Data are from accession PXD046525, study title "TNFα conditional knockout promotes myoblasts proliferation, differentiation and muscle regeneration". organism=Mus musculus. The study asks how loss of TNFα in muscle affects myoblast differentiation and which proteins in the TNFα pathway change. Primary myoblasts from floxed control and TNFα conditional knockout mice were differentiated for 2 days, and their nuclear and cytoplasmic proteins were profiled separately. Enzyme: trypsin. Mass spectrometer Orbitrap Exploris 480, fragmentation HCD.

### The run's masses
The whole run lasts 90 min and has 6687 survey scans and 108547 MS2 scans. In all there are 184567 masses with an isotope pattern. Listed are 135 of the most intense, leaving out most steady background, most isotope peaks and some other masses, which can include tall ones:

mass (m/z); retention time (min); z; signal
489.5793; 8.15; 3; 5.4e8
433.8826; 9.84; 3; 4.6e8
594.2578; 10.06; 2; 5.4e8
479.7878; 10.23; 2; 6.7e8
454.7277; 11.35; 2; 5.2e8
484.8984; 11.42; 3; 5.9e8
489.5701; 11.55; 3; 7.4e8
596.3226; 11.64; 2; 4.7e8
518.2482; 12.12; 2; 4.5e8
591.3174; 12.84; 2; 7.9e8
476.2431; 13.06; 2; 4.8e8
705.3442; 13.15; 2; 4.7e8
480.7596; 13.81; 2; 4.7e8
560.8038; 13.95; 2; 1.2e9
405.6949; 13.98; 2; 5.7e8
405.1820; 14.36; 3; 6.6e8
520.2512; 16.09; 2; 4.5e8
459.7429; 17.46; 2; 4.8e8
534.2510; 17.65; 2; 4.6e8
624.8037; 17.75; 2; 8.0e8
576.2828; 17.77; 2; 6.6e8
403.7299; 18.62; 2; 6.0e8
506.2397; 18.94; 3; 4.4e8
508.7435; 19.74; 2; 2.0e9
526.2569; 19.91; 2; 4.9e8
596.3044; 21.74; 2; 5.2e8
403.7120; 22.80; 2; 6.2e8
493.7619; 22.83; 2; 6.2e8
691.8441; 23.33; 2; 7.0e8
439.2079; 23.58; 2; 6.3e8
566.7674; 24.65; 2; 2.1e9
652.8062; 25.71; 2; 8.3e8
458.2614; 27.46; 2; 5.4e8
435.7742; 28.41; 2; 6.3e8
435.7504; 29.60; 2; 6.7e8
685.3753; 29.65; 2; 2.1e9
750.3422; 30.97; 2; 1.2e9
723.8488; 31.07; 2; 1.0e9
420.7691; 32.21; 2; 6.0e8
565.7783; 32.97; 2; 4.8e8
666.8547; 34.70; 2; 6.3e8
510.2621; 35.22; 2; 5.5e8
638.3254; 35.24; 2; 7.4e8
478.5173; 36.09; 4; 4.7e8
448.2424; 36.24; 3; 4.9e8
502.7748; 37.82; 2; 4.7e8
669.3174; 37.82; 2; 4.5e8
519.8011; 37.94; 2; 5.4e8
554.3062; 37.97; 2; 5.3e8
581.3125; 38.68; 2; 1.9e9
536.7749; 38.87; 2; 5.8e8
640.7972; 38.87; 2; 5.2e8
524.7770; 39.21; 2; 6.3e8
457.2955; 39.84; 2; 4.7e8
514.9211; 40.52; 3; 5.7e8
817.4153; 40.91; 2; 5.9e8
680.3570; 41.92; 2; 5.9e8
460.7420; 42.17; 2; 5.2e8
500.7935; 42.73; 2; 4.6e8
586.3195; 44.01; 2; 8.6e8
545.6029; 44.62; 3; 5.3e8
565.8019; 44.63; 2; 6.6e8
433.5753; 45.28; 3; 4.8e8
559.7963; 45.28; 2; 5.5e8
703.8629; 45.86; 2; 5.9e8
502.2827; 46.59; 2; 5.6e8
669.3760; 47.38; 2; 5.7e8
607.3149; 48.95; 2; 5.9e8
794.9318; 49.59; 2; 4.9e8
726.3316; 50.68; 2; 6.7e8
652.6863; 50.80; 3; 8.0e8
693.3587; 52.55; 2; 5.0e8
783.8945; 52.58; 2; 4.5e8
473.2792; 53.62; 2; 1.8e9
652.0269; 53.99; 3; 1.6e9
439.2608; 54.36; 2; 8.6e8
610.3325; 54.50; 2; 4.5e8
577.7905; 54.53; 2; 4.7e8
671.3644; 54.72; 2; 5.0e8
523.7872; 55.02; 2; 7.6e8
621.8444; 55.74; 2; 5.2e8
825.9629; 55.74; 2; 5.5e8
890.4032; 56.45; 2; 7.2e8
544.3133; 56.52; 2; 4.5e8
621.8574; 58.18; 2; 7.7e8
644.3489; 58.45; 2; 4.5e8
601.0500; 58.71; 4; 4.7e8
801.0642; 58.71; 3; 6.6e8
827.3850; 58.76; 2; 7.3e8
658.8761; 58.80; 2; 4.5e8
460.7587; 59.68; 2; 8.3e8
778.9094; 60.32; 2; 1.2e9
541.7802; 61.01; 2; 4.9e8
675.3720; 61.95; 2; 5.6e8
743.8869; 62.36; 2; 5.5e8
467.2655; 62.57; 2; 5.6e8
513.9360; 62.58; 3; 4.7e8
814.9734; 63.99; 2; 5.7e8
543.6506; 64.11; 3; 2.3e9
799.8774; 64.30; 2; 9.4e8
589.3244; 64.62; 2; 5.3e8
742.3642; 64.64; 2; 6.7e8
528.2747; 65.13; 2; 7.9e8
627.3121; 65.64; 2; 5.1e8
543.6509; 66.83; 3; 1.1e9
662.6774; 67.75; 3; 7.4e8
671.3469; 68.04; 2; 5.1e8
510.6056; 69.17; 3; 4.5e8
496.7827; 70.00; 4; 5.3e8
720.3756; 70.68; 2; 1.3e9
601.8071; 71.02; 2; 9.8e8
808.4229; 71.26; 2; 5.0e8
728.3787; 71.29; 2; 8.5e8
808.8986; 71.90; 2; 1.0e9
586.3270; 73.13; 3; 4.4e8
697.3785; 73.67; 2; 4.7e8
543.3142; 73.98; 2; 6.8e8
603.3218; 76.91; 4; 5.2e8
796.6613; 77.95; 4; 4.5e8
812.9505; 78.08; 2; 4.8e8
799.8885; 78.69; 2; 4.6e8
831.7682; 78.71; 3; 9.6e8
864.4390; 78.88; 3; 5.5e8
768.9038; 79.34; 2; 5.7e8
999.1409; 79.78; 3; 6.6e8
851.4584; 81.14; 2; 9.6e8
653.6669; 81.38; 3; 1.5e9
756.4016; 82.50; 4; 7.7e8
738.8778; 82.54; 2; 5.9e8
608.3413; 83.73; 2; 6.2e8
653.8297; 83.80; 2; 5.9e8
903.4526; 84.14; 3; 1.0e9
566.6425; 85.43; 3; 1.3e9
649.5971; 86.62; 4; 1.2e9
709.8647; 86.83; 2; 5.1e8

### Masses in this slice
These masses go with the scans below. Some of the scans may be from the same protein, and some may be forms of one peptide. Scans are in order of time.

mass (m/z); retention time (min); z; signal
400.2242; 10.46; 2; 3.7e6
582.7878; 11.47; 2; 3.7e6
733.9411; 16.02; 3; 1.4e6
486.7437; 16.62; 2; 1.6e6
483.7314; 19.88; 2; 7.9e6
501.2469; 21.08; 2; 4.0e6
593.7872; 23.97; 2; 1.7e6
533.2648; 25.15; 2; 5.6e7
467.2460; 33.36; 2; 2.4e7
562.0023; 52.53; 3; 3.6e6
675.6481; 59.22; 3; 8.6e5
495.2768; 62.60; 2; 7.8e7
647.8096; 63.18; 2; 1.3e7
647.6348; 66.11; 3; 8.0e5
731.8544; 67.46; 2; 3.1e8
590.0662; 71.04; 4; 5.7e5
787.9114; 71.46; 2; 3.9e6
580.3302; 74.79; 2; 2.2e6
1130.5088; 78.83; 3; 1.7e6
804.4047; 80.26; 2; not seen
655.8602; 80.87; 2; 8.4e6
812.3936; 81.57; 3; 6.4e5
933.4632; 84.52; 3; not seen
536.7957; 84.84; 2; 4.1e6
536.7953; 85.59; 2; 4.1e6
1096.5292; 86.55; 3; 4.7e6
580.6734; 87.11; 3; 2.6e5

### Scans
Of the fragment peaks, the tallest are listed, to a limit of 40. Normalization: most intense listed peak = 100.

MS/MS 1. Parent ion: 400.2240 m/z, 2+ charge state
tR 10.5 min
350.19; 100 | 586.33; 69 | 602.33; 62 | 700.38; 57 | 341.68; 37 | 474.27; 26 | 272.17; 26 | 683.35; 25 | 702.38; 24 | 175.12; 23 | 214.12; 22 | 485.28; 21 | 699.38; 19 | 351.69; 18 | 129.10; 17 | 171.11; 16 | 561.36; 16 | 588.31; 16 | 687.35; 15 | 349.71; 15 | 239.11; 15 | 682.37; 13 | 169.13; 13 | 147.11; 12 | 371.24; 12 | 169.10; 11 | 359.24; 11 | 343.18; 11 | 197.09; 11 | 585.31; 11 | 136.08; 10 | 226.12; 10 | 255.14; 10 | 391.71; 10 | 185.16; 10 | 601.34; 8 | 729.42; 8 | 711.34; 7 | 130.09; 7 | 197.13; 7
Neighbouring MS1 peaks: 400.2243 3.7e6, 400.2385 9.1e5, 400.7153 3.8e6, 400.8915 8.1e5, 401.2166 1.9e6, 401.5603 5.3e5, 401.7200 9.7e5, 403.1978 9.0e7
Peak assignments:
ion	m/z
y1	175.12
y2	272.17
y3	371.24
y4	485.28
y5	586.33
y6	700.38
b2	214.12
y2-NH3	255.14
y6-H2O	682.37
y6-NH3	683.35
y6-H2O 2+	341.68
b2-NH3	197.09
precursor-NH3 2+	391.71
internal-VP-CO	169.13
internal-VP	197.13
Best candidate: VNTNVPR
Estimated confidence: 0.99
Alternatives: none close
Source protein: Macrophage migration inhibitory factor (Mif, P34884)

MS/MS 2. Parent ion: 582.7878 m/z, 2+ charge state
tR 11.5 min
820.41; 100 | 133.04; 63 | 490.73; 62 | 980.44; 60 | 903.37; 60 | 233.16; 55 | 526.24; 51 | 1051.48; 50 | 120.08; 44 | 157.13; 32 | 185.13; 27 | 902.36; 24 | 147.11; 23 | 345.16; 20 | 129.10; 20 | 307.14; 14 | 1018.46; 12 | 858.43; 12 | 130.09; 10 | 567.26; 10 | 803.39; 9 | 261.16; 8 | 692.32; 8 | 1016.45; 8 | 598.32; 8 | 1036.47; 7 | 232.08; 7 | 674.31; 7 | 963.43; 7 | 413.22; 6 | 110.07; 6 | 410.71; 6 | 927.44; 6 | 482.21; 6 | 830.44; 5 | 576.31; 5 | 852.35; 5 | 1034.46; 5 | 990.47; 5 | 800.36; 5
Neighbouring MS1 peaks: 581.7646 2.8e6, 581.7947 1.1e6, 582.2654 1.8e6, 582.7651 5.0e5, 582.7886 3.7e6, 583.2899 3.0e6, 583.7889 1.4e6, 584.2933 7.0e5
Peak assignments:
ion	m/z
y1	147.11
y2	307.14
y4	567.26
y6	820.41
y6 2+	410.71
y7	980.44
y7 2+	490.73
y8	1051.48
y8 2+	526.24
b2	185.13
b3	345.16
b5	598.32
b7	858.43
b8	1018.46
y1-H2O	129.10
y1-NH3	130.09
y6-NH3	803.39
y7-NH3 2+	482.21
y8-NH3	1034.46
a2	157.13
a7	830.44
a8	990.47
internal-AC[+57.0215]	232.08
internal-PRPYC[+57.0215]	674.31
immonium C(cam)	133.04
Best candidate: IAC[+57.0215]PRPYC[+57.0215]K
Estimated confidence: 0.99
Alternatives: none close
Source protein: Type 1 phosphatidylinositol 4,5-bisphosphate 4-phosphatase (Pip4p1, Q3TWL2)

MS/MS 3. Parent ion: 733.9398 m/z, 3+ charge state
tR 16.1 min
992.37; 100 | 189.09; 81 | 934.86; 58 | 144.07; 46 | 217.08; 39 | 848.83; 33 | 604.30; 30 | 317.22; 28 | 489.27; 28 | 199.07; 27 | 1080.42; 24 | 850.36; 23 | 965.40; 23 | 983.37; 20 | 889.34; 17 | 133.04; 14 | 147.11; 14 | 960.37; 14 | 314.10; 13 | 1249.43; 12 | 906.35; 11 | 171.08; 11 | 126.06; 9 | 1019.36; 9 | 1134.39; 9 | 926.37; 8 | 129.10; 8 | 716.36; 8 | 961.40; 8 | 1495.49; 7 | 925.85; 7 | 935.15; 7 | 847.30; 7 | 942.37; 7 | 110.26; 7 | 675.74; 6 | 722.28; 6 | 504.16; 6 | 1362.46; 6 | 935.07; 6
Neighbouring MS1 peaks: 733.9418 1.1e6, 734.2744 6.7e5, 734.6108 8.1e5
Peak assignments:
ion	m/z
y1	147.11
y3	317.22
y5	489.27
y6	604.30
y8	850.36
y9	965.40
y10	1080.42
y16 2+	848.83
y17 2+	906.35
y18 2+	934.86
y19 2+	992.37
b2	217.08
b5	504.16
b9	889.34
b10	960.37
b13 2+	675.74
y1-H2O	129.10
y18-H2O 2+	925.85
y19-H2O 2+	983.37
b2-H2O	199.07
b3-H2O	314.10
b10-H2O	942.37
a2	189.09
immonium C(cam)	133.04
Best candidate: DTDGDGRGDAC[+57.0215]DDDMDGDGIK
Estimated confidence: 0.99
Alternatives: none close
Source protein: Thrombospondin-4 (Thbs4, Q9Z1T2)

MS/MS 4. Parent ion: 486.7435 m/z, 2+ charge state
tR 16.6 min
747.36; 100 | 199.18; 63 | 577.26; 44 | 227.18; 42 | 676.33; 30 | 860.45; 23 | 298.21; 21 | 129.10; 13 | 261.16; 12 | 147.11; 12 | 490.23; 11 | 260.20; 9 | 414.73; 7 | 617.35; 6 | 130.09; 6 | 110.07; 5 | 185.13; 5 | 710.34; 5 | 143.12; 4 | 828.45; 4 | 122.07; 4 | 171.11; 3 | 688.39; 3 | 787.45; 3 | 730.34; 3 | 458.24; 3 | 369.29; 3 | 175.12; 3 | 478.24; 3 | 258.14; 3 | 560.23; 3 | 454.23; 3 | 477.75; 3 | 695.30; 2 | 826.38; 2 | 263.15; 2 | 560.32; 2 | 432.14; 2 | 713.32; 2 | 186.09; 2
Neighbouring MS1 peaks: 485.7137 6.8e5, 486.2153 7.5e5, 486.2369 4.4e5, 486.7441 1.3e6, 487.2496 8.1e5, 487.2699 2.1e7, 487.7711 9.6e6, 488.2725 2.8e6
Peak assignments:
ion	m/z
y1	147.11
y2	260.20
y6	747.36
b7	826.38
y1-H2O	129.10
y1-NH3	130.09
y6-NH3	730.34
precursor-H2O 2+	477.75
precursor-NH3 2+	478.24
Best candidate: QPPC[+57.0215]TELK
Estimated confidence: 0.35
Alternatives: anything else [0.65]
Source protein: Testis-expressed protein 52 (Tex52, Q3TTI8), if the peptide is right

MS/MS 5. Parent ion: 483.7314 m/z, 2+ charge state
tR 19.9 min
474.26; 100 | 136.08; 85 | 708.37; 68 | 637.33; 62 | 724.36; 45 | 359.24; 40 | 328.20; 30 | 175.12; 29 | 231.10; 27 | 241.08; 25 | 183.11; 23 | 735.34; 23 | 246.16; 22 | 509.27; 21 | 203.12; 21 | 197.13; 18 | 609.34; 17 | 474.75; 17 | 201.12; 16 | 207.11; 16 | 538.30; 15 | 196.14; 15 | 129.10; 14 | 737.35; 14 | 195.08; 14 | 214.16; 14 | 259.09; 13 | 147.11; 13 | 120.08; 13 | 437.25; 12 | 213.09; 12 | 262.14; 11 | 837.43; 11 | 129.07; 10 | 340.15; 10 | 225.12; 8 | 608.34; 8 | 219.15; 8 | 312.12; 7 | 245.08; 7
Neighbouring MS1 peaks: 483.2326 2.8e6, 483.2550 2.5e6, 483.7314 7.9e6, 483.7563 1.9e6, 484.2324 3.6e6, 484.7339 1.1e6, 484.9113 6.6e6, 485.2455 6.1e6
Peak assignments:
ion	m/z
y1	175.12
y2	246.16
y3	359.24
y4	474.26
y5	637.33
y6	708.37
b2	259.09
b2-H2O	241.08
b3-H2O	312.12
a2	231.10
immonium Y	136.08
Best candidate: EEAYDLAR
Estimated confidence: 0.99
Alternatives: none close
Source protein: Proteasome subunit beta type-5 (Psmb5, O55234)

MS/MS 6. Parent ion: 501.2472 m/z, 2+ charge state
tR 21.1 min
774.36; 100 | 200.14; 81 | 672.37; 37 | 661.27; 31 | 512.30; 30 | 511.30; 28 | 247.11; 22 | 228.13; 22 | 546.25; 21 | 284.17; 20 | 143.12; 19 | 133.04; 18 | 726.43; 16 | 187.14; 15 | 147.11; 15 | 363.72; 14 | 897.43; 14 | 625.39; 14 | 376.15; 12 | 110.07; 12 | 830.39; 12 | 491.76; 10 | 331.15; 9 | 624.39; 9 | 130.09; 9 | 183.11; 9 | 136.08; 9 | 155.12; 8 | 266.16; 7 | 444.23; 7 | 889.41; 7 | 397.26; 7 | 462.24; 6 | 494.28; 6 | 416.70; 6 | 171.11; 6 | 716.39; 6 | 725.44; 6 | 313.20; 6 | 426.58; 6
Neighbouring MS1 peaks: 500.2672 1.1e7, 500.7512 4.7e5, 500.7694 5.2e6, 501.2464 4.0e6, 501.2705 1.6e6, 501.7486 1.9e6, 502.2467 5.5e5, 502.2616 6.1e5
Peak assignments:
ion	m/z
y4	546.25
y5	661.27
y6	774.36
b2	228.13
a2	200.14
immonium C(cam)	133.04
Best candidate: NILDNC[+57.0215]PR
Estimated confidence: 0.99
Alternatives: none close
Source protein: Thrombospondin-4 (Thbs4, Q9Z1T2)

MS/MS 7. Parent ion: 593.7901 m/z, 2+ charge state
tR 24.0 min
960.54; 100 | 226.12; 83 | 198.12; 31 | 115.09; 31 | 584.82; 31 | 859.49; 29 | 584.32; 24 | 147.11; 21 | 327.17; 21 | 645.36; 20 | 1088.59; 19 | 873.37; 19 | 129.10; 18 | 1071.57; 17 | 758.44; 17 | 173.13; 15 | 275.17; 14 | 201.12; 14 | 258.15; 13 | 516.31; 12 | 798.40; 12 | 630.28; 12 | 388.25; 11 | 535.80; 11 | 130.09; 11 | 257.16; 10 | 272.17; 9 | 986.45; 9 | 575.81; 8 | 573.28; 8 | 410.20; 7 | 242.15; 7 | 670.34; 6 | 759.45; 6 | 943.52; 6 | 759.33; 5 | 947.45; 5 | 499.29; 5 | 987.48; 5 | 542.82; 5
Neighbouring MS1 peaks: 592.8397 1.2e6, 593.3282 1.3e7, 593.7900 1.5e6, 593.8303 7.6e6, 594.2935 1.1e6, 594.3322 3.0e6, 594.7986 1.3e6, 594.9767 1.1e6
Peak assignments:
ion	m/z
y2	272.17
y6	630.28
y7	759.33
y8	873.37
y9	986.45
b2	201.12
a2	173.13
Best candidate: SLLNEGDGEPR
Estimated confidence: 0.90
Alternatives: none close
Source protein: Damage-control phosphatase ARMT1 (Armt1, A6H630)

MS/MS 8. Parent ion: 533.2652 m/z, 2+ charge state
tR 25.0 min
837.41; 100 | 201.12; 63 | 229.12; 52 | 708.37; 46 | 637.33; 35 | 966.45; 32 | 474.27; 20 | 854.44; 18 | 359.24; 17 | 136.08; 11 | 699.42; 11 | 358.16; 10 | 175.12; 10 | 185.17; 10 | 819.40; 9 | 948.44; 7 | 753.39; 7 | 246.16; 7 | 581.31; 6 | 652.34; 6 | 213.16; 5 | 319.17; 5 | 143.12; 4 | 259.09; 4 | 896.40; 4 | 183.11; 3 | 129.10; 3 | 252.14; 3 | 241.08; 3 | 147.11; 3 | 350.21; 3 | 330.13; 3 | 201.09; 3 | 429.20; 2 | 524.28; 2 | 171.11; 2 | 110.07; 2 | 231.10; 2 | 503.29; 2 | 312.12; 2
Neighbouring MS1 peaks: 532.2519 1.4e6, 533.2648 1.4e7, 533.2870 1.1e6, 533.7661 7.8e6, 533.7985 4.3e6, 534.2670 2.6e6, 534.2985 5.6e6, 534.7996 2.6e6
Relative to scan 5, the neutral mass is about 99.07 Da heavier. Shared peaks include that scan's y1, y2, y3, y4, y5 and y6. Moved by the same mass: that scan's b2 to 358.16 (b3 here).
Peak assignments:
ion	m/z
y1	175.12
y2	246.16
y3	359.24
y4	474.27
y5	637.33
y5 2+	319.17
y6	708.37
y7	837.41
y8	966.45
b2	229.12
b3	358.16
b4	429.20
y7-H2O	819.40
y8-H2O	948.44
a2	201.12
internal-EA	201.09
internal-EE-CO	231.10
internal-EE-H2O	241.08
internal-EE	259.09
internal-EEA-H2O	312.12
internal-EEA	330.13
immonium Y	136.08
Best candidate: VEEAYDLAR
Estimated confidence: 0.99
Alternatives: none close
Source protein: Proteasome subunit beta type-5 (Psmb5, O55234)
Apparently also in the isolation window: VLTTAGSYVR/2 at m/z 533.80, with b2 213.16, y4 524.28, y5 581.31, y6 652.34, y7 753.39, y8 854.44

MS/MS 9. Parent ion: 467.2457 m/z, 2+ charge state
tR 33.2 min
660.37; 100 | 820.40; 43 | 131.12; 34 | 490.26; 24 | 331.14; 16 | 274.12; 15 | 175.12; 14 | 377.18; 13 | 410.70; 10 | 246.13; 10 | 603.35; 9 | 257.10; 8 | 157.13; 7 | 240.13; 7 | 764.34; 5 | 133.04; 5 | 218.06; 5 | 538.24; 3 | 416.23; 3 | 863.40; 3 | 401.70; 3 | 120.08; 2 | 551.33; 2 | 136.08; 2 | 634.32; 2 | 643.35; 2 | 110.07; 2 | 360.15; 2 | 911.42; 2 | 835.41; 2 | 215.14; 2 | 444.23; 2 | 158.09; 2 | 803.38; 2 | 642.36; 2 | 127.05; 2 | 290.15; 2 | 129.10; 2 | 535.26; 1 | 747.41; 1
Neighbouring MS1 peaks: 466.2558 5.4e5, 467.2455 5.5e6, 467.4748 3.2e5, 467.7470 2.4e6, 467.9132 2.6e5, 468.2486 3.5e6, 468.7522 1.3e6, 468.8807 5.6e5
Peak assignments:
ion	m/z
y1	175.12
y2	290.15
y3	377.18
y4	490.26
y5	603.35
y6	660.37
y7	820.40
y7 2+	410.70
b2	274.12
b3	331.14
b4	444.23
y1-NH3	158.09
y3-NH3	360.15
y6-H2O	642.36
y6-NH3	643.35
y7-NH3	803.38
y7-H2O 2+	401.70
a2	246.13
a4	416.23
internal-C[+57.0215]G	218.06
immonium C(cam)	133.04
Best candidate: LC[+57.0215]GLLSDR
Estimated confidence: 0.99
Alternatives: none close
Source protein: Macrophage migration inhibitory factor (Mif, P34884)

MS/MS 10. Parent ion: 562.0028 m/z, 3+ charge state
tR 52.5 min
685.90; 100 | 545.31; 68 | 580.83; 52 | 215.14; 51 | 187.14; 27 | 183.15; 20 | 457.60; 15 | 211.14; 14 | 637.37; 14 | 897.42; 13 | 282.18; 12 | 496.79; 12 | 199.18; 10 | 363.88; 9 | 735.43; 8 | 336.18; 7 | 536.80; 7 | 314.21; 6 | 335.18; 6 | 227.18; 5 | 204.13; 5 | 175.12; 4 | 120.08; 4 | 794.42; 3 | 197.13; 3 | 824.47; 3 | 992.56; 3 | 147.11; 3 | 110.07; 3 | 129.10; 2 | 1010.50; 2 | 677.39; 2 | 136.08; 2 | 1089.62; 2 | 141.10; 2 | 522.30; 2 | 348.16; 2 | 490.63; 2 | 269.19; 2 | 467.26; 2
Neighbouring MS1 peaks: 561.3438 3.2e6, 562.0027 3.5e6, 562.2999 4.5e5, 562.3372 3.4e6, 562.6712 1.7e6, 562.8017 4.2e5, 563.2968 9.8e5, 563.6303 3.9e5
Peak assignments:
ion	m/z
y1	175.12
y7	824.47
y9	992.56
y9 2+	496.79
y10	1089.62
y10 2+	545.31
y11 2+	580.83
y12 2+	637.37
y13 2+	685.90
y13 3+	457.60
y14 2+	735.43
y14 3+	490.63
b2	215.14
b3	314.21
y10-NH3 2+	536.80
y13-NH3 2+	677.39
b2-H2O	197.13
a2	187.14
internal-PI-CO	183.15
internal-PI	211.14
internal-PIA	282.18
Best candidate: TLVPIAPPAPPTRPTR
Estimated confidence: 0.99
Alternatives: none close
Source protein: Thrombospondin-4 (Thbs4, Q9Z1T2)

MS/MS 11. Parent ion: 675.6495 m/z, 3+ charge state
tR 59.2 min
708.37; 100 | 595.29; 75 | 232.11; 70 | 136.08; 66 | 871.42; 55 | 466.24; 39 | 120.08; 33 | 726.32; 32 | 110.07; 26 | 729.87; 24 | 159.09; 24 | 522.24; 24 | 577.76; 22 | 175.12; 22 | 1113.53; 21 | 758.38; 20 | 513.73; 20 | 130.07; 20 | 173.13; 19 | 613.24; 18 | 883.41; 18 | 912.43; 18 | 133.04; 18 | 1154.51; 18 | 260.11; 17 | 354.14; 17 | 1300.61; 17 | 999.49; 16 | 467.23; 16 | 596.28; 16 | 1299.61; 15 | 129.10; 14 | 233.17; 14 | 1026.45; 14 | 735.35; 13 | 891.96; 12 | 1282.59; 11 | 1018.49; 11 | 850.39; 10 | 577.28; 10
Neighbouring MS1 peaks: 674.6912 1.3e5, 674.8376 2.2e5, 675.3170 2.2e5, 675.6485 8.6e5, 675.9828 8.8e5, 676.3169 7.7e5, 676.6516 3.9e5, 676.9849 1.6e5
Peak assignments:
ion	m/z
y1	175.12
y3	466.24
y4	595.29
y5	708.37
y6	871.42
y7	999.49
y8	1113.53
y9	1299.61
y13 2+	883.41
b2	260.11
b5	613.24
b6	726.32
b8	1026.45
b8 2+	513.73
b9	1154.51
b9 2+	577.76
y4-H2O	577.28
y9-NH3	1282.59
a1	133.04
a2	232.11
internal-DTH	354.14
immonium H	110.07
immonium Y	136.08
immonium W	159.09
y9 iso1	1300.61
Best candidate: C[+57.0215]VDTHIWNQYLEYQR
Estimated confidence: 0.99
Alternatives: none close
Source protein: Damage-control phosphatase ARMT1 (Armt1, A6H630)

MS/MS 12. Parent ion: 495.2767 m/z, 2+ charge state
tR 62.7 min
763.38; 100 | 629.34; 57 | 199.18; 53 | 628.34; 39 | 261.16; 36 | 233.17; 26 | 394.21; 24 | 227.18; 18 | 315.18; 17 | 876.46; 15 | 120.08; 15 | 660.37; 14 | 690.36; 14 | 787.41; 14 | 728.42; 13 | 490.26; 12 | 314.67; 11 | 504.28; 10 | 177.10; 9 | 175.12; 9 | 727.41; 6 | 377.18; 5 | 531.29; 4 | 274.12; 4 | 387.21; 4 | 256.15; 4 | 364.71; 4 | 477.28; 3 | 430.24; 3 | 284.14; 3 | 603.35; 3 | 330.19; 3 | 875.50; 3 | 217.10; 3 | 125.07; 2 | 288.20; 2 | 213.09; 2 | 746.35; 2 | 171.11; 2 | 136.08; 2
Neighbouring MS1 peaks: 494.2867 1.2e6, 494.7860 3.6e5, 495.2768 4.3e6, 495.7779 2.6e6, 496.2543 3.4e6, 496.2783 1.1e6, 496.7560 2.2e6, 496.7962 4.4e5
Compared with scan 9, the neutral mass is about 56.06 Da heavier. The peaks in common include that scan's y1, y3, y4, y5 and y6. Shifted by that mass: that scan's b2 to 330.19 (b3 here), b3 to 387.21 (b4 here), y7 to 876.46 (y8 here).
Peak assignments:
ion	m/z
y1	175.12
y3	377.18
y4	490.26
y5	603.35
y6	660.37
y7	763.38
y8	876.46
b2	227.18
b3	330.19
b4	387.21
y7-NH3	746.35
a2	199.18
internal-GL	171.11
internal-LC	217.10
internal-LCG	274.12
Best candidate: LLCGLLSDR
Estimated confidence: 0.99
Alternatives: none close
Source protein: Macrophage migration inhibitory factor (Mif, P34884)

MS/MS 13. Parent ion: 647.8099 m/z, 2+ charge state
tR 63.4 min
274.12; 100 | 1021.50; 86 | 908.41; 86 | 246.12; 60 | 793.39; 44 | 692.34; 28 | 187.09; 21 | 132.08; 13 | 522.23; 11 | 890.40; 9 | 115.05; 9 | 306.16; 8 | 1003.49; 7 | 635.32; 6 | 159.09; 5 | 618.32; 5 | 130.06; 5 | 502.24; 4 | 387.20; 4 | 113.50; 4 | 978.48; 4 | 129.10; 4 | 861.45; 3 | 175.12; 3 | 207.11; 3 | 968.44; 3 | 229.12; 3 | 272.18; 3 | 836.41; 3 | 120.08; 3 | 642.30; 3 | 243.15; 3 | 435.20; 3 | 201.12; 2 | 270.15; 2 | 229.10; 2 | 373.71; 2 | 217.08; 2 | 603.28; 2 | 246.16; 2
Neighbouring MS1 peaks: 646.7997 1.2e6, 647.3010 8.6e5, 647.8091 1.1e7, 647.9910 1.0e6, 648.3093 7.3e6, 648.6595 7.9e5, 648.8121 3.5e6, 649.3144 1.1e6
Peak assignments:
ion	m/z
y1	175.12
y2	306.16
y3	435.20
y4	522.23
y5	635.32
y6	692.34
y7	793.39
y8	908.41
y9	1021.50
b2	274.12
b3	387.20
b5	603.28
y8-H2O	890.40
y9-H2O	1003.49
y9-H2O 2+	502.24
a2	246.12
internal-LS	201.12
internal-DT	217.08
internal-ID	229.12
immonium W	159.09
Best candidate: SWIDTGLSEMR
Estimated confidence: 0.99
Alternatives: none close
Source protein: Alpha-crystallin B chain (Cryab, P23927)

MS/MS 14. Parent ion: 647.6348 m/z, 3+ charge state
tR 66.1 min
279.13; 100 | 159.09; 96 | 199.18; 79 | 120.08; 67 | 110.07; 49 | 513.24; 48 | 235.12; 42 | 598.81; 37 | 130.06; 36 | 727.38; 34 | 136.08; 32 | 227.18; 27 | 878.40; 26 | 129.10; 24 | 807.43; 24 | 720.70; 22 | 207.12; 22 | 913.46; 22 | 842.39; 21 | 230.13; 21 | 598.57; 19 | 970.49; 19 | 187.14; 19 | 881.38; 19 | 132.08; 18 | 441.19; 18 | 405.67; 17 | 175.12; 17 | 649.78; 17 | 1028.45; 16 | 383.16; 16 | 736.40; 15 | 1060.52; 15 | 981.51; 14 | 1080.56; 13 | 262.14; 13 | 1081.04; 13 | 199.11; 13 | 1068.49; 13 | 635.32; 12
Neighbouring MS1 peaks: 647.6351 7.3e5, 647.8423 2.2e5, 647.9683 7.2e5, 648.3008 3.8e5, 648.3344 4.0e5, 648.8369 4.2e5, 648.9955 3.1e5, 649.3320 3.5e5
Peak assignments:
ion	m/z
y2	279.13
y4	513.24
y6	727.38
y7	913.46
y8	1060.52
y13 2+	842.39
b6 2+	405.67
b7	881.38
b7 2+	441.19
b8	1028.45
a2	230.13
internal-PH-CO	207.12
internal-PH	235.12
immonium H	110.07
immonium F	120.08
immonium Y	136.08
immonium W	159.09
Best candidate: WAYHDHAFWTLPHPY
Estimated confidence: 0.99
Alternatives: none close
Source protein: Damage-control phosphatase ARMT1 (Armt1, A6H630)

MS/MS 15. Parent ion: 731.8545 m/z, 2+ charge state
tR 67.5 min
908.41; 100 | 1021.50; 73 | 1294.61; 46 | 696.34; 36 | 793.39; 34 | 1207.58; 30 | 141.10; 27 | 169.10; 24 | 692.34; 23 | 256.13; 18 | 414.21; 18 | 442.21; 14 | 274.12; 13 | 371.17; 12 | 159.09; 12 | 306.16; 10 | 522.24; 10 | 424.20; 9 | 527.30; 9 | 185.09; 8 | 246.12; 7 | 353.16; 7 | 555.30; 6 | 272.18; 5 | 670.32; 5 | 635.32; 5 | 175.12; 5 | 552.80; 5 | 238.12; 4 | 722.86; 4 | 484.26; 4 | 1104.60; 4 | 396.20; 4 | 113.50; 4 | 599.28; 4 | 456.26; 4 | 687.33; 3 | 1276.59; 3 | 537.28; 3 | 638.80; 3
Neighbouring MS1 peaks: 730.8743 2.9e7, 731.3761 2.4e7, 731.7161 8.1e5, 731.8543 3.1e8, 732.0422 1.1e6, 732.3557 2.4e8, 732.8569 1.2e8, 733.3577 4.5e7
Against scan 13, the neutral mass is about 168.09 Da heavier. Shared peaks include scan 13's y1, y2, y4, y5, y6, y7, y8 and y9. Shifted by that mass: scan 13's b2 to 442.21 (b4 here), b3 to 555.30 (b5 here).
Peak assignments:
ion	m/z
y1	175.12
y2	306.16
y4	522.24
y5	635.32
y6	692.34
y7	793.39
y8	908.41
y9	1021.50
y10	1207.58
y11	1294.61
y12 2+	696.34
b2	169.10
b3	256.13
b4	442.21
b5	555.30
b6	670.32
y11-H2O	1276.59
y11-H2O 2+	638.80
y12-H2O 2+	687.33
b3-H2O	238.12
b4-H2O	424.20
b5-H2O	537.28
a2	141.10
a4	414.21
a5	527.30
internal-PS	185.09
internal-SW-CO	246.12
internal-SW	274.12
internal-PSW-H2O	353.16
internal-PSW	371.17
internal-PSWI	484.26
internal-PSWID	599.28
immonium W	159.09
Best candidate: APSWIDTGLSEMR
Estimated confidence: 0.99
Alternatives: none close
Source protein: Alpha-crystallin B chain (Cryab, P23927)

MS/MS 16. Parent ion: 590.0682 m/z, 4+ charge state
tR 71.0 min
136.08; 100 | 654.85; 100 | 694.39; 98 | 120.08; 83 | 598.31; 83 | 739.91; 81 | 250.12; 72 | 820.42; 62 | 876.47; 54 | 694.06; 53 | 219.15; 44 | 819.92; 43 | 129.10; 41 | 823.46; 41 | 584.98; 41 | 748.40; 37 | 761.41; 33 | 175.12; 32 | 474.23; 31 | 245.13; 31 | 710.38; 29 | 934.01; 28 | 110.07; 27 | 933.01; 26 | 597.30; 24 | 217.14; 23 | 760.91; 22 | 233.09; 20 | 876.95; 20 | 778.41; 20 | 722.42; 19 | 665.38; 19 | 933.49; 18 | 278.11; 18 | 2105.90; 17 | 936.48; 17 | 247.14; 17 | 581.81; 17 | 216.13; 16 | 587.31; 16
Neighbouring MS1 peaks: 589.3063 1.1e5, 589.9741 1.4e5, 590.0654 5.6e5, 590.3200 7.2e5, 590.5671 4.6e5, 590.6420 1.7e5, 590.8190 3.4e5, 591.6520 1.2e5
Peak assignments:
ion	m/z
y1	175.12
y4	474.23
y5	587.31
y10 2+	598.31
y11 2+	654.85
y13 2+	739.91
y14 2+	819.92
y15 2+	876.47
y16 2+	933.01
y18 3+	694.06
y19 3+	748.40
b2	278.11
b10 2+	581.81
y7-NH3	820.42
b15-H2O 2+	876.95
b16-H2O 2+	933.49
b16-NH3 2+	934.01
a2	250.12
internal-SK	216.13
immonium H	110.07
immonium Y	136.08
y18 3+ iso1	694.39
Best candidate: NYSKLLC[+57.0215]GLLSDRLHISPDR
Estimated confidence: 0.99
Alternatives: none close
Source protein: Macrophage migration inhibitory factor (Mif, P34884)

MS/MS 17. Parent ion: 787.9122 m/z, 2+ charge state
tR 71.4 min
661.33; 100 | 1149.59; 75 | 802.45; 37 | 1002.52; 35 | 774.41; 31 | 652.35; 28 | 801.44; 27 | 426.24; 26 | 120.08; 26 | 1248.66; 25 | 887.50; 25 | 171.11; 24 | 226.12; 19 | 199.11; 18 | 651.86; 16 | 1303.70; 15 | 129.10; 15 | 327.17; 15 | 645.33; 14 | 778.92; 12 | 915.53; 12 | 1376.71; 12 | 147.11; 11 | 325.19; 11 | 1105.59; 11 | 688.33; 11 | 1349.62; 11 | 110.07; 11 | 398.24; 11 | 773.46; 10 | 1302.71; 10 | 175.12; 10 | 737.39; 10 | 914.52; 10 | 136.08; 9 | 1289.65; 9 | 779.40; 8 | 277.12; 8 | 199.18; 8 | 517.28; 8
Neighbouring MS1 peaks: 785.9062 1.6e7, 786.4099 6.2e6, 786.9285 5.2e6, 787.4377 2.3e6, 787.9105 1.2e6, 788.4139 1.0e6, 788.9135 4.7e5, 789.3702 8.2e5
Peak assignments:
ion	m/z
y1	175.12
y6	661.33
y7	774.41
y8	887.50
y9	1002.52
y10	1149.59
y11	1248.66
y12	1376.71
y13 2+	737.39
b2	199.11
b3	327.17
b4	426.24
b6	688.33
a2	171.11
a4	398.24
precursor-H2O 2+	778.92
precursor-NH3 2+	779.40
internal-PQ	226.12
internal-PQV	325.19
immonium F	120.08
Best candidate: TPQVFDLLPSSSQR
Estimated confidence: 0.99
Alternatives: none close
Source protein: Thrombospondin-4 (Thbs4, Q9Z1T2)

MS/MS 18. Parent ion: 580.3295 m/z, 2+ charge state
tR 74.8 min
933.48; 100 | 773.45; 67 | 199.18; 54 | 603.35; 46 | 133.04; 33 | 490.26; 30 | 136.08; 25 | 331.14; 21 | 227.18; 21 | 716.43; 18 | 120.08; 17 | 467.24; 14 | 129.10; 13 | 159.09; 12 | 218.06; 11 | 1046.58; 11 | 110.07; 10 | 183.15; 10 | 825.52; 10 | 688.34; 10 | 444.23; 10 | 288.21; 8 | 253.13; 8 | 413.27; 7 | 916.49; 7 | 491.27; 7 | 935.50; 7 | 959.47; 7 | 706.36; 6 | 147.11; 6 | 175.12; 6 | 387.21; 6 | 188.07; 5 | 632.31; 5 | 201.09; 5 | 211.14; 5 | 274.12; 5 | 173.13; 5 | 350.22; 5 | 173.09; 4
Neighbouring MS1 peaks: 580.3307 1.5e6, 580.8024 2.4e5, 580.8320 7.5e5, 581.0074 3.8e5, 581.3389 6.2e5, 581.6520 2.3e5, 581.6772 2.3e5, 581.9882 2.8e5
Compared with scan 12, the neutral mass is about 170.11 Da heavier. Shared peaks include that scan's b2. Moved by the same mass: scan 12's y5 to 773.45 (y7 here), y7 to 933.48 (y8 here).
Peak assignments:
ion	m/z
y2	288.21
y4	490.26
y5	603.35
y6	716.43
y7	773.45
y8	933.48
y8 2+	467.24
b2	227.18
b3	387.21
b4	444.23
a2	199.18
internal-C[+57.0215]G	218.06
internal-LC[+57.0215]	274.12
internal-LC[+57.0215]G	331.14
immonium C(cam)	133.04
Best candidate: LLC[+57.0215]GLLSDRL
Estimated confidence: 0.99
Alternatives: none close
Source protein: Macrophage migration inhibitory factor (Mif, P34884)

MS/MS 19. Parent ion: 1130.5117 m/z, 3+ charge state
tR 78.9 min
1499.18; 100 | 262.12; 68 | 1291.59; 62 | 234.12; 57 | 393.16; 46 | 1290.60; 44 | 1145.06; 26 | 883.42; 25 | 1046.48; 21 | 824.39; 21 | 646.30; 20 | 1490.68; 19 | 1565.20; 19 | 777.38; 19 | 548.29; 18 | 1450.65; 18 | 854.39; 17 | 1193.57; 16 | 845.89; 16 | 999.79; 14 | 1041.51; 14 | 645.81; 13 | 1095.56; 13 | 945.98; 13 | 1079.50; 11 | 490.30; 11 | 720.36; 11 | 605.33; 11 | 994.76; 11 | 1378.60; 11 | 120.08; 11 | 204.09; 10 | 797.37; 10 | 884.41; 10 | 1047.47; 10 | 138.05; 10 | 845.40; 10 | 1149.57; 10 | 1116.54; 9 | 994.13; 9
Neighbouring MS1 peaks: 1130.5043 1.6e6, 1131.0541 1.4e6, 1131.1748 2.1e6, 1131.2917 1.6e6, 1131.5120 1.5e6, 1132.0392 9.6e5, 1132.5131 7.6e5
Peak assignments:
ion	m/z
y4	490.30
y5	605.33
y6	720.36
y7	883.42
y8	1046.48
y10	1290.60
y10 2+	645.81
y24 2+	1450.65
y25 2+	1499.18
y25 3+	999.79
b2	262.12
b3	393.16
b9	1079.50
y25-NH3 2+	1490.68
a2	234.12
immonium F	120.08
y10 iso1	1291.59
Best candidate: NFMPPSYIEHPLDSNENNPFYYDDTTLR
Estimated confidence: 0.90
Alternatives: none close
Source protein: FXYD domain-containing ion transport regulator 5 (Fxyd5, P97808)

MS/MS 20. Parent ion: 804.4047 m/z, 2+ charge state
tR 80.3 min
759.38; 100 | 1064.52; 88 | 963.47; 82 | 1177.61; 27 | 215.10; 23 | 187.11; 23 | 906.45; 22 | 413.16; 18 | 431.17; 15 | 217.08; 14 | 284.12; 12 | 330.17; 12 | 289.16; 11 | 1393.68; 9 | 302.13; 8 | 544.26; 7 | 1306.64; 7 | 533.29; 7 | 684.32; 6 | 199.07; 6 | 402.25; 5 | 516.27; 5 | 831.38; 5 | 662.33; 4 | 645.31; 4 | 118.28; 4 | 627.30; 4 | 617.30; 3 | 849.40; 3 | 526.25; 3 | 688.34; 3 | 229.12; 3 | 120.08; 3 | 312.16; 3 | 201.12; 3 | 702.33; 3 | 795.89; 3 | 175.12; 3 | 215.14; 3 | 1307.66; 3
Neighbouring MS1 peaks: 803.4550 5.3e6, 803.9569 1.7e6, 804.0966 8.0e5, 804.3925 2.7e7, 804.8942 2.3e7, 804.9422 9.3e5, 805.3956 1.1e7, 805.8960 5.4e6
Peak assignments:
ion	m/z
y1	175.12
y3	402.25
y8	963.47
b2	229.12
b5	516.27
b6	645.31
b7	702.33
b8	831.38
b6-H2O	627.30
b7-H2O	684.32
a2	201.12
precursor-NH3 2+	795.89
internal-SLE-H2O	312.16
internal-SLE	330.17
immonium F	120.08
Best candidate: LDSSLEGEFDLVQR
Estimated confidence: 0.95
Alternatives: none close
Source protein: Apoptosis-stimulating of p53 protein 2 (Tp53bp2, Q8CG79)

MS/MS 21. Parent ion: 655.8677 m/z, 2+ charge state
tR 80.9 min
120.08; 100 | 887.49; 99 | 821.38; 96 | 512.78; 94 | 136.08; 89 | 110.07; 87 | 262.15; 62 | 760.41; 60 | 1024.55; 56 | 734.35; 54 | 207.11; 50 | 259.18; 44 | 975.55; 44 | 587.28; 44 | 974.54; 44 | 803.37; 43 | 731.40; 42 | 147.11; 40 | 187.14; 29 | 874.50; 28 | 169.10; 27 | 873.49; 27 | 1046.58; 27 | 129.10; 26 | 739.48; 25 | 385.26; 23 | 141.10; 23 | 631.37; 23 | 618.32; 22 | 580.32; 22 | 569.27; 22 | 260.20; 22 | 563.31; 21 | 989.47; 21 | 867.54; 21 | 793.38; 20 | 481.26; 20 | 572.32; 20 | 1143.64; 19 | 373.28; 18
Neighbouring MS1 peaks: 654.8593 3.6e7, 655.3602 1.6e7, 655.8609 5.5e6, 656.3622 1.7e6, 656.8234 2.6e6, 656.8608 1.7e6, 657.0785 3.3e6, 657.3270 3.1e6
Peak assignments:
ion	m/z
y2	262.15
y6	618.32
y7	731.40
y9	887.49
y10	1024.55
y10 2+	512.78
b4	481.26
b5	580.32
a2	259.18
immonium H	110.07
immonium F	120.08
Best candidate: [+26.0157]-FLHGVIVAADSR
Estimated confidence: 0.60
Alternatives: anything else [0.40]
Source protein: Proteasome subunit beta type-5 (Psmb5, O55234), if the peptide is right

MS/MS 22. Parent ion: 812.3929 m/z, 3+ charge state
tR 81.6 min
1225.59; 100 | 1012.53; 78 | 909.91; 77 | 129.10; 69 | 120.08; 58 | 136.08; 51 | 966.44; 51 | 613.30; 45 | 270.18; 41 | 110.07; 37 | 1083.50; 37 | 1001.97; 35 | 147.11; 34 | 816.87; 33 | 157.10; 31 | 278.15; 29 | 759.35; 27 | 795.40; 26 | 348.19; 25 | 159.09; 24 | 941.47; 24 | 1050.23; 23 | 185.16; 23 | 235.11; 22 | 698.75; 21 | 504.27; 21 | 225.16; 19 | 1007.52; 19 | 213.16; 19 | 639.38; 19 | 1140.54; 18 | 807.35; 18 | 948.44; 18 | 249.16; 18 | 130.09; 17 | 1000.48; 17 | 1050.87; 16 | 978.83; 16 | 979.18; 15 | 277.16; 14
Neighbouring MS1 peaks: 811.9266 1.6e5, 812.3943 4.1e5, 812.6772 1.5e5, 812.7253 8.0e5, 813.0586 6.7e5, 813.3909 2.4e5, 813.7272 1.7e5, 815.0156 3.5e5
Peak assignments:
ion	m/z
y1	147.11
y2	278.15
y8	1000.48
y10	1225.59
y10 2+	613.30
y12 2+	759.35
y13 2+	816.87
y14 2+	909.91
y16 2+	1001.97
y17 2+	1083.50
b2	157.10
b3	270.18
y1-NH3	130.09
a2	129.10
internal-VI-CO	185.16
internal-VI	213.16
internal-YA	235.11
internal-IY-CO	249.16
internal-IY	277.16
internal-IYA	348.19
immonium H	110.07
immonium Y	136.08
immonium W	159.09
Best candidate: GVIYALWDYEPQHDDELLMK
Estimated confidence: 0.99
Alternatives: none close
Source protein: Apoptosis-stimulating of p53 protein 2 (Tp53bp2, Q8CG79)

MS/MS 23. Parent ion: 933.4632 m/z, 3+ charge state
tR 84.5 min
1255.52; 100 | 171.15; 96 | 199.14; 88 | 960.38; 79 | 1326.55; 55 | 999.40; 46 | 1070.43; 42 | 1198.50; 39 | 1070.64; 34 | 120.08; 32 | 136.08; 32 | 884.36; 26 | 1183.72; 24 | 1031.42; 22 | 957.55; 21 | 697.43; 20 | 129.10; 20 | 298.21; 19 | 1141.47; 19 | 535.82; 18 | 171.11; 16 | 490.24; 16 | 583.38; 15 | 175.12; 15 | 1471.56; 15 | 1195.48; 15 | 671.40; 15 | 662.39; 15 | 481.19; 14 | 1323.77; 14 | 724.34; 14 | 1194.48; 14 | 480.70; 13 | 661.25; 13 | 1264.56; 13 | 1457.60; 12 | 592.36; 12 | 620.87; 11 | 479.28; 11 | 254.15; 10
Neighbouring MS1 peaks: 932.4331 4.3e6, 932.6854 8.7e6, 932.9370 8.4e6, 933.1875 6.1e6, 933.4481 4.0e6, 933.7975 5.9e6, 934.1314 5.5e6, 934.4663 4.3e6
Peak assignments:
ion	m/z
y1	175.12
y3	490.24
y5	724.34
y7	999.40
y8	1070.43
y9	1141.47
y10	1198.50
y11	1255.52
y12	1326.55
y13	1457.60
b5	583.38
b6	697.43
b8	957.55
b8 2+	479.28
b9	1070.64
b9 2+	535.82
b10	1183.72
b10 2+	592.36
b11 2+	620.87
b12 2+	671.40
b12-H2O	1323.77
b12-H2O 2+	662.39
internal-LG	171.11
immonium F	120.08
immonium Y	136.08
Best candidate: KVIEINPYLLGTMAGGAADC[+57.0215]SFWER
Estimated confidence: 0.99
Alternatives: none close
Source protein: Proteasome subunit beta type-5 (Psmb5, O55234)

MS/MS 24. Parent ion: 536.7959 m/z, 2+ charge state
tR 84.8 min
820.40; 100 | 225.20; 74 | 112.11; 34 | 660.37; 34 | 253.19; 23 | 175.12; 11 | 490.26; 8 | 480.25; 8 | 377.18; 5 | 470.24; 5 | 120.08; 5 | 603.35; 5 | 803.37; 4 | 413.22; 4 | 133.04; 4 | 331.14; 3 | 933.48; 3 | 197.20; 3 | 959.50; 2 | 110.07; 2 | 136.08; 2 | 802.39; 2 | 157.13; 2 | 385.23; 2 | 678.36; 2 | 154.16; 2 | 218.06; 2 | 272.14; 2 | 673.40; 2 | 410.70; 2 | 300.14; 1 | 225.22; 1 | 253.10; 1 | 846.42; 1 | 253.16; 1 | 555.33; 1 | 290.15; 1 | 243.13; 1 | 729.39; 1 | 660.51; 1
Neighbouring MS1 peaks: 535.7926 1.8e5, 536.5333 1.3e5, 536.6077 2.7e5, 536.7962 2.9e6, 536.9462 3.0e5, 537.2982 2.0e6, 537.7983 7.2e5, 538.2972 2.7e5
Against scan 12, this peptide measures about 83.04 Da heavier. The peaks in common include scan 12's y1, y3, y4, y5 and y6. Moved by the same mass: that scan's b3 to 413.22, b4 to 470.24.
Peak assignments:
ion	m/z
y1	175.12
y2	290.15
y3	377.18
y4	490.26
y5	603.35
y6	660.37
y7	820.40
y7 2+	410.70
y8	933.48
b2	253.19
b3	413.22
b4	470.24
y7-H2O	802.39
y7-NH3	803.37
a1	112.11
a2	225.20
a3	385.23
internal-C[+57.0215]G	218.06
internal-LC[+57.0215]G	331.14
immonium C(cam)	133.04
Best candidate: [+26.0157]-LLC[+57.0215]GLLSDR
Estimated confidence: 0.55
Alternatives: anything else [0.45]
Source protein: Macrophage migration inhibitory factor (Mif, P34884), if the peptide is right

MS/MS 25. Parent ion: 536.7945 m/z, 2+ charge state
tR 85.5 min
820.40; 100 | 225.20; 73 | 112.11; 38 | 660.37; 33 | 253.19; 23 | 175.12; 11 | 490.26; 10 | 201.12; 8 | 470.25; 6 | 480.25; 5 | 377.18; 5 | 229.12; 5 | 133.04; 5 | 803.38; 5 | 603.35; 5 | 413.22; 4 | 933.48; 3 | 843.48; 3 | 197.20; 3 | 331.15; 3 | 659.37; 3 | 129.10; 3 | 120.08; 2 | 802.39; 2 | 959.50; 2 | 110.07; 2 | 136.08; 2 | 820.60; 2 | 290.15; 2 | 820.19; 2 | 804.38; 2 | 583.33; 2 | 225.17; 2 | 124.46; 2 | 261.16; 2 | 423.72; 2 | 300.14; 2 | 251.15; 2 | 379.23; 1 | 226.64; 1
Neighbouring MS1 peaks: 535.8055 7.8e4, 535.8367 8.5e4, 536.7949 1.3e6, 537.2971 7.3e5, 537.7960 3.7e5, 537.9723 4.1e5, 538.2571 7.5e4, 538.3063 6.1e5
Compared with scan 12, this peptide measures about 83.04 Da heavier. The peaks in common include scan 12's y1, y3, y4, y5 and y6. Shifted by that mass: that scan's b3 to 413.22, b4 to 470.25.
Peak assignments:
ion	m/z
y1	175.12
y2	290.15
y3	377.18
y4	490.26
y5	603.35
y6	660.37
y7	820.40
y8	933.48
b2	253.19
b3	413.22
b4	470.25
b5	583.33
y7-H2O	802.39
y7-NH3	803.38
a1	112.11
a2	225.20
internal-LS	201.12
internal-LC[+57.0215]G	331.15
immonium C(cam)	133.04
Best candidate: [+26.0157]-LLC[+57.0215]GLLSDR
Estimated confidence: 0.70
Alternatives: anything else [0.30]
Source protein: Macrophage migration inhibitory factor (Mif, P34884), if the peptide is right

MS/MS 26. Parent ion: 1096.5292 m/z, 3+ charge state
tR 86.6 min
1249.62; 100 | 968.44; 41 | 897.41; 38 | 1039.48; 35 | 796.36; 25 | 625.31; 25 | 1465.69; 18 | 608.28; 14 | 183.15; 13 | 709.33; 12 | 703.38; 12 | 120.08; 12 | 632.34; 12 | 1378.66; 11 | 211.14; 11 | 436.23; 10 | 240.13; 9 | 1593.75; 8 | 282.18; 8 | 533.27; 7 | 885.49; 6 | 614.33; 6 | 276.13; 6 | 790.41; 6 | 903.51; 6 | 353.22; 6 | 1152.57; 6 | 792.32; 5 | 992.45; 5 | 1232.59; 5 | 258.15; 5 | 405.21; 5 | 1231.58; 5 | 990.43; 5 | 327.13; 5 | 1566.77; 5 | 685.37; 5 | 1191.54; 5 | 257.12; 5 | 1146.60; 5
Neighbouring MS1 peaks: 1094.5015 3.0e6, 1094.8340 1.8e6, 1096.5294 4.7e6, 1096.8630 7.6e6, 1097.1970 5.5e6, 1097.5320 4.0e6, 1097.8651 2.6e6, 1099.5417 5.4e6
Peak assignments:
ion	m/z
y3	436.23
y4 2+	276.13
y5	608.28
y6	709.33
y7	796.36
y8	897.41
y9	968.44
y10	1039.48
y11	1152.57
y12	1249.62
y12 2+	625.31
y13	1378.66
y14	1465.69
y15	1593.75
b3	258.15
b4	405.21
b5	533.27
b6	632.34
b7	703.38
b8	790.41
b14	1566.77
y12-NH3	1232.59
b3-H2O	240.13
b6-H2O	614.33
b7-H2O	685.37
b9-H2O	885.49
internal-PL-CO	183.15
internal-PL	211.14
internal-QQ	257.12
internal-PLA	282.18
internal-PLAA	353.22
immonium F	120.08
Best candidate: GSLFQVASLQDC[+57.0215]FLQQSEPLAATSTGDFNR
Estimated confidence: 0.99
Alternatives: none close
Source protein: Thrombospondin-4 (Thbs4, Q9Z1T2)

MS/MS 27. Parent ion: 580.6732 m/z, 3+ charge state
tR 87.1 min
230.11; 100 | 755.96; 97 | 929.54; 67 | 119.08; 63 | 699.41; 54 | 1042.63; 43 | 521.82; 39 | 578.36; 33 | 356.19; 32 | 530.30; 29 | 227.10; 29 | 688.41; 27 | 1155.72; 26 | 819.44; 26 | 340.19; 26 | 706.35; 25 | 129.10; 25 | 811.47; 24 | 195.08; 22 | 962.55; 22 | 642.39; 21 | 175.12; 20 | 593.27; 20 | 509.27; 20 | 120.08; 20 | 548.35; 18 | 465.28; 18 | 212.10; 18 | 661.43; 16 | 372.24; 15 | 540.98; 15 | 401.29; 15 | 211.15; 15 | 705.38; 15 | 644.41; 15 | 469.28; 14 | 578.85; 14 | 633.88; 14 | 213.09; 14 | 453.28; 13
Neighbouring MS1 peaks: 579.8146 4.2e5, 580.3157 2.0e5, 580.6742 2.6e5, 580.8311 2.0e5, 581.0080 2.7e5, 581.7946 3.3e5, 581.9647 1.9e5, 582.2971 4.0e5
Peak assignments:
ion	m/z
y1	175.12
y3	401.29
y5	644.41
y6 2+	372.24
y8	929.54
y8 2+	465.28
y9	1042.63
y9 2+	521.82
y10	1155.72
y10 2+	578.36
y11 2+	642.39
y12 2+	699.41
y13 2+	755.96
b2	230.11
b7	811.47
y11-NH3 2+	633.88
b2-H2O	212.10
b2-NH3	213.09
internal-QLN	356.19
internal-LNQL	469.28
Best candidate: TQLNQLLGEVKDLLR
Estimated confidence: 0.99
Alternatives: none close
Source protein: Thrombospondin-4 (Thbs4, Q9Z1T2)

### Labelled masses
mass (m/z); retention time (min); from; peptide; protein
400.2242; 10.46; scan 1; VNTNVPR; Mif
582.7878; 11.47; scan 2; IAC[+57.0215]PRPYC[+57.0215]K; Pip4p1
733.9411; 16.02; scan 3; DTDGDGRGDAC[+57.0215]DDDMDGDGIK; Thbs4
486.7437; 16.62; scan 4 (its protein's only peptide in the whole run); QPPC[+57.0215]TELK (only a guess); Tex52, if the peptide is right (rests on one peptide)
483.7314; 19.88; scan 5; EEAYDLAR; Psmb5
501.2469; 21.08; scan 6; NILDNC[+57.0215]PR; Thbs4
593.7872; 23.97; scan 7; SLLNEGDGEPR; Armt1
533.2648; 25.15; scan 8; VEEAYDLAR; Psmb5
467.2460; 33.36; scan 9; LC[+57.0215]GLLSDR; Mif
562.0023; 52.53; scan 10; TLVPIAPPAPPTRPTR; Thbs4
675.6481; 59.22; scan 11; C[+57.0215]VDTHIWNQYLEYQR; Armt1
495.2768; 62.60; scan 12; LLCGLLSDR; Mif
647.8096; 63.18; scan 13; SWIDTGLSEMR; Cryab
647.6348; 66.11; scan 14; WAYHDHAFWTLPHPY; Armt1
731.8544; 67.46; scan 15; APSWIDTGLSEMR; Cryab
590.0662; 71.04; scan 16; NYSKLLC[+57.0215]GLLSDRLHISPDR; Mif
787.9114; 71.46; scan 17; TPQVFDLLPSSSQR; Thbs4
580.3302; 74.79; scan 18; LLC[+57.0215]GLLSDRL; Mif
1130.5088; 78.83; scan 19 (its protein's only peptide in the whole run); NFMPPSYIEHPLDSNENNPFYYDDTTLR; Fxyd5 (rests on one peptide)
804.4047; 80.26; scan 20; LDSSLEGEFDLVQR; Tp53bp2
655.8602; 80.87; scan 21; [+26.0157]-FLHGVIVAADSR (uncertain); Psmb5, if the peptide is right
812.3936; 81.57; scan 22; GVIYALWDYEPQHDDELLMK; Tp53bp2
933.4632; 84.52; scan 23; KVIEINPYLLGTMAGGAADC[+57.0215]SFWER; Psmb5
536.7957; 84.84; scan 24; [+26.0157]-LLC[+57.0215]GLLSDR (uncertain); Mif, if the peptide is right
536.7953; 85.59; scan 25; [+26.0157]-LLC[+57.0215]GLLSDR (uncertain); Mif, if the peptide is right
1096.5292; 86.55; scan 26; GSLFQVASLQDC[+57.0215]FLQQSEPLAATSTGDFNR; Thbs4
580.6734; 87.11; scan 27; TQLNQLLGEVKDLLR; Thbs4

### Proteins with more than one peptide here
- Scans 1, 9, 12, 16 and 18: 5 peptides of Macrophage migration inhibitory factor (Mif, P34884). These scans cover residues 6-12 and 75-94 of its 115 residues. Scans 24 and 25 may belong here too.
- Scans 3, 6, 10, 17, 26 and 27: 6 peptides of Thrombospondin-4 (Thbs4, Q9Z1T2). These scans cover residues 29-42, 194-223, 230-244, 275-290 and 558-586 of its 963 residues.
- Scans 5, 8 and 23: 3 peptides of Proteasome subunit beta type-5 (Psmb5, O55234). These scans cover residues 92-116 and 208-216 of its 264 residues. Scan 21 may belong here too.
- Scans 7, 11 and 14: 3 peptides of Damage-control phosphatase ARMT1 (Armt1, A6H630). These scans cover residues 82-107 and 326-340 of its 439 residues.
- Scans 13 and 15: 2 peptides of Alpha-crystallin B chain (Cryab, P23927). These scans cover residues 57-69 of its 175 residues.
- Scans 20 and 22: 2 peptides of Apoptosis-stimulating of p53 protein 2 (Tp53bp2, Q8CG79). These scans cover residues 931-944 and 1060-1079 of its 1128 residues.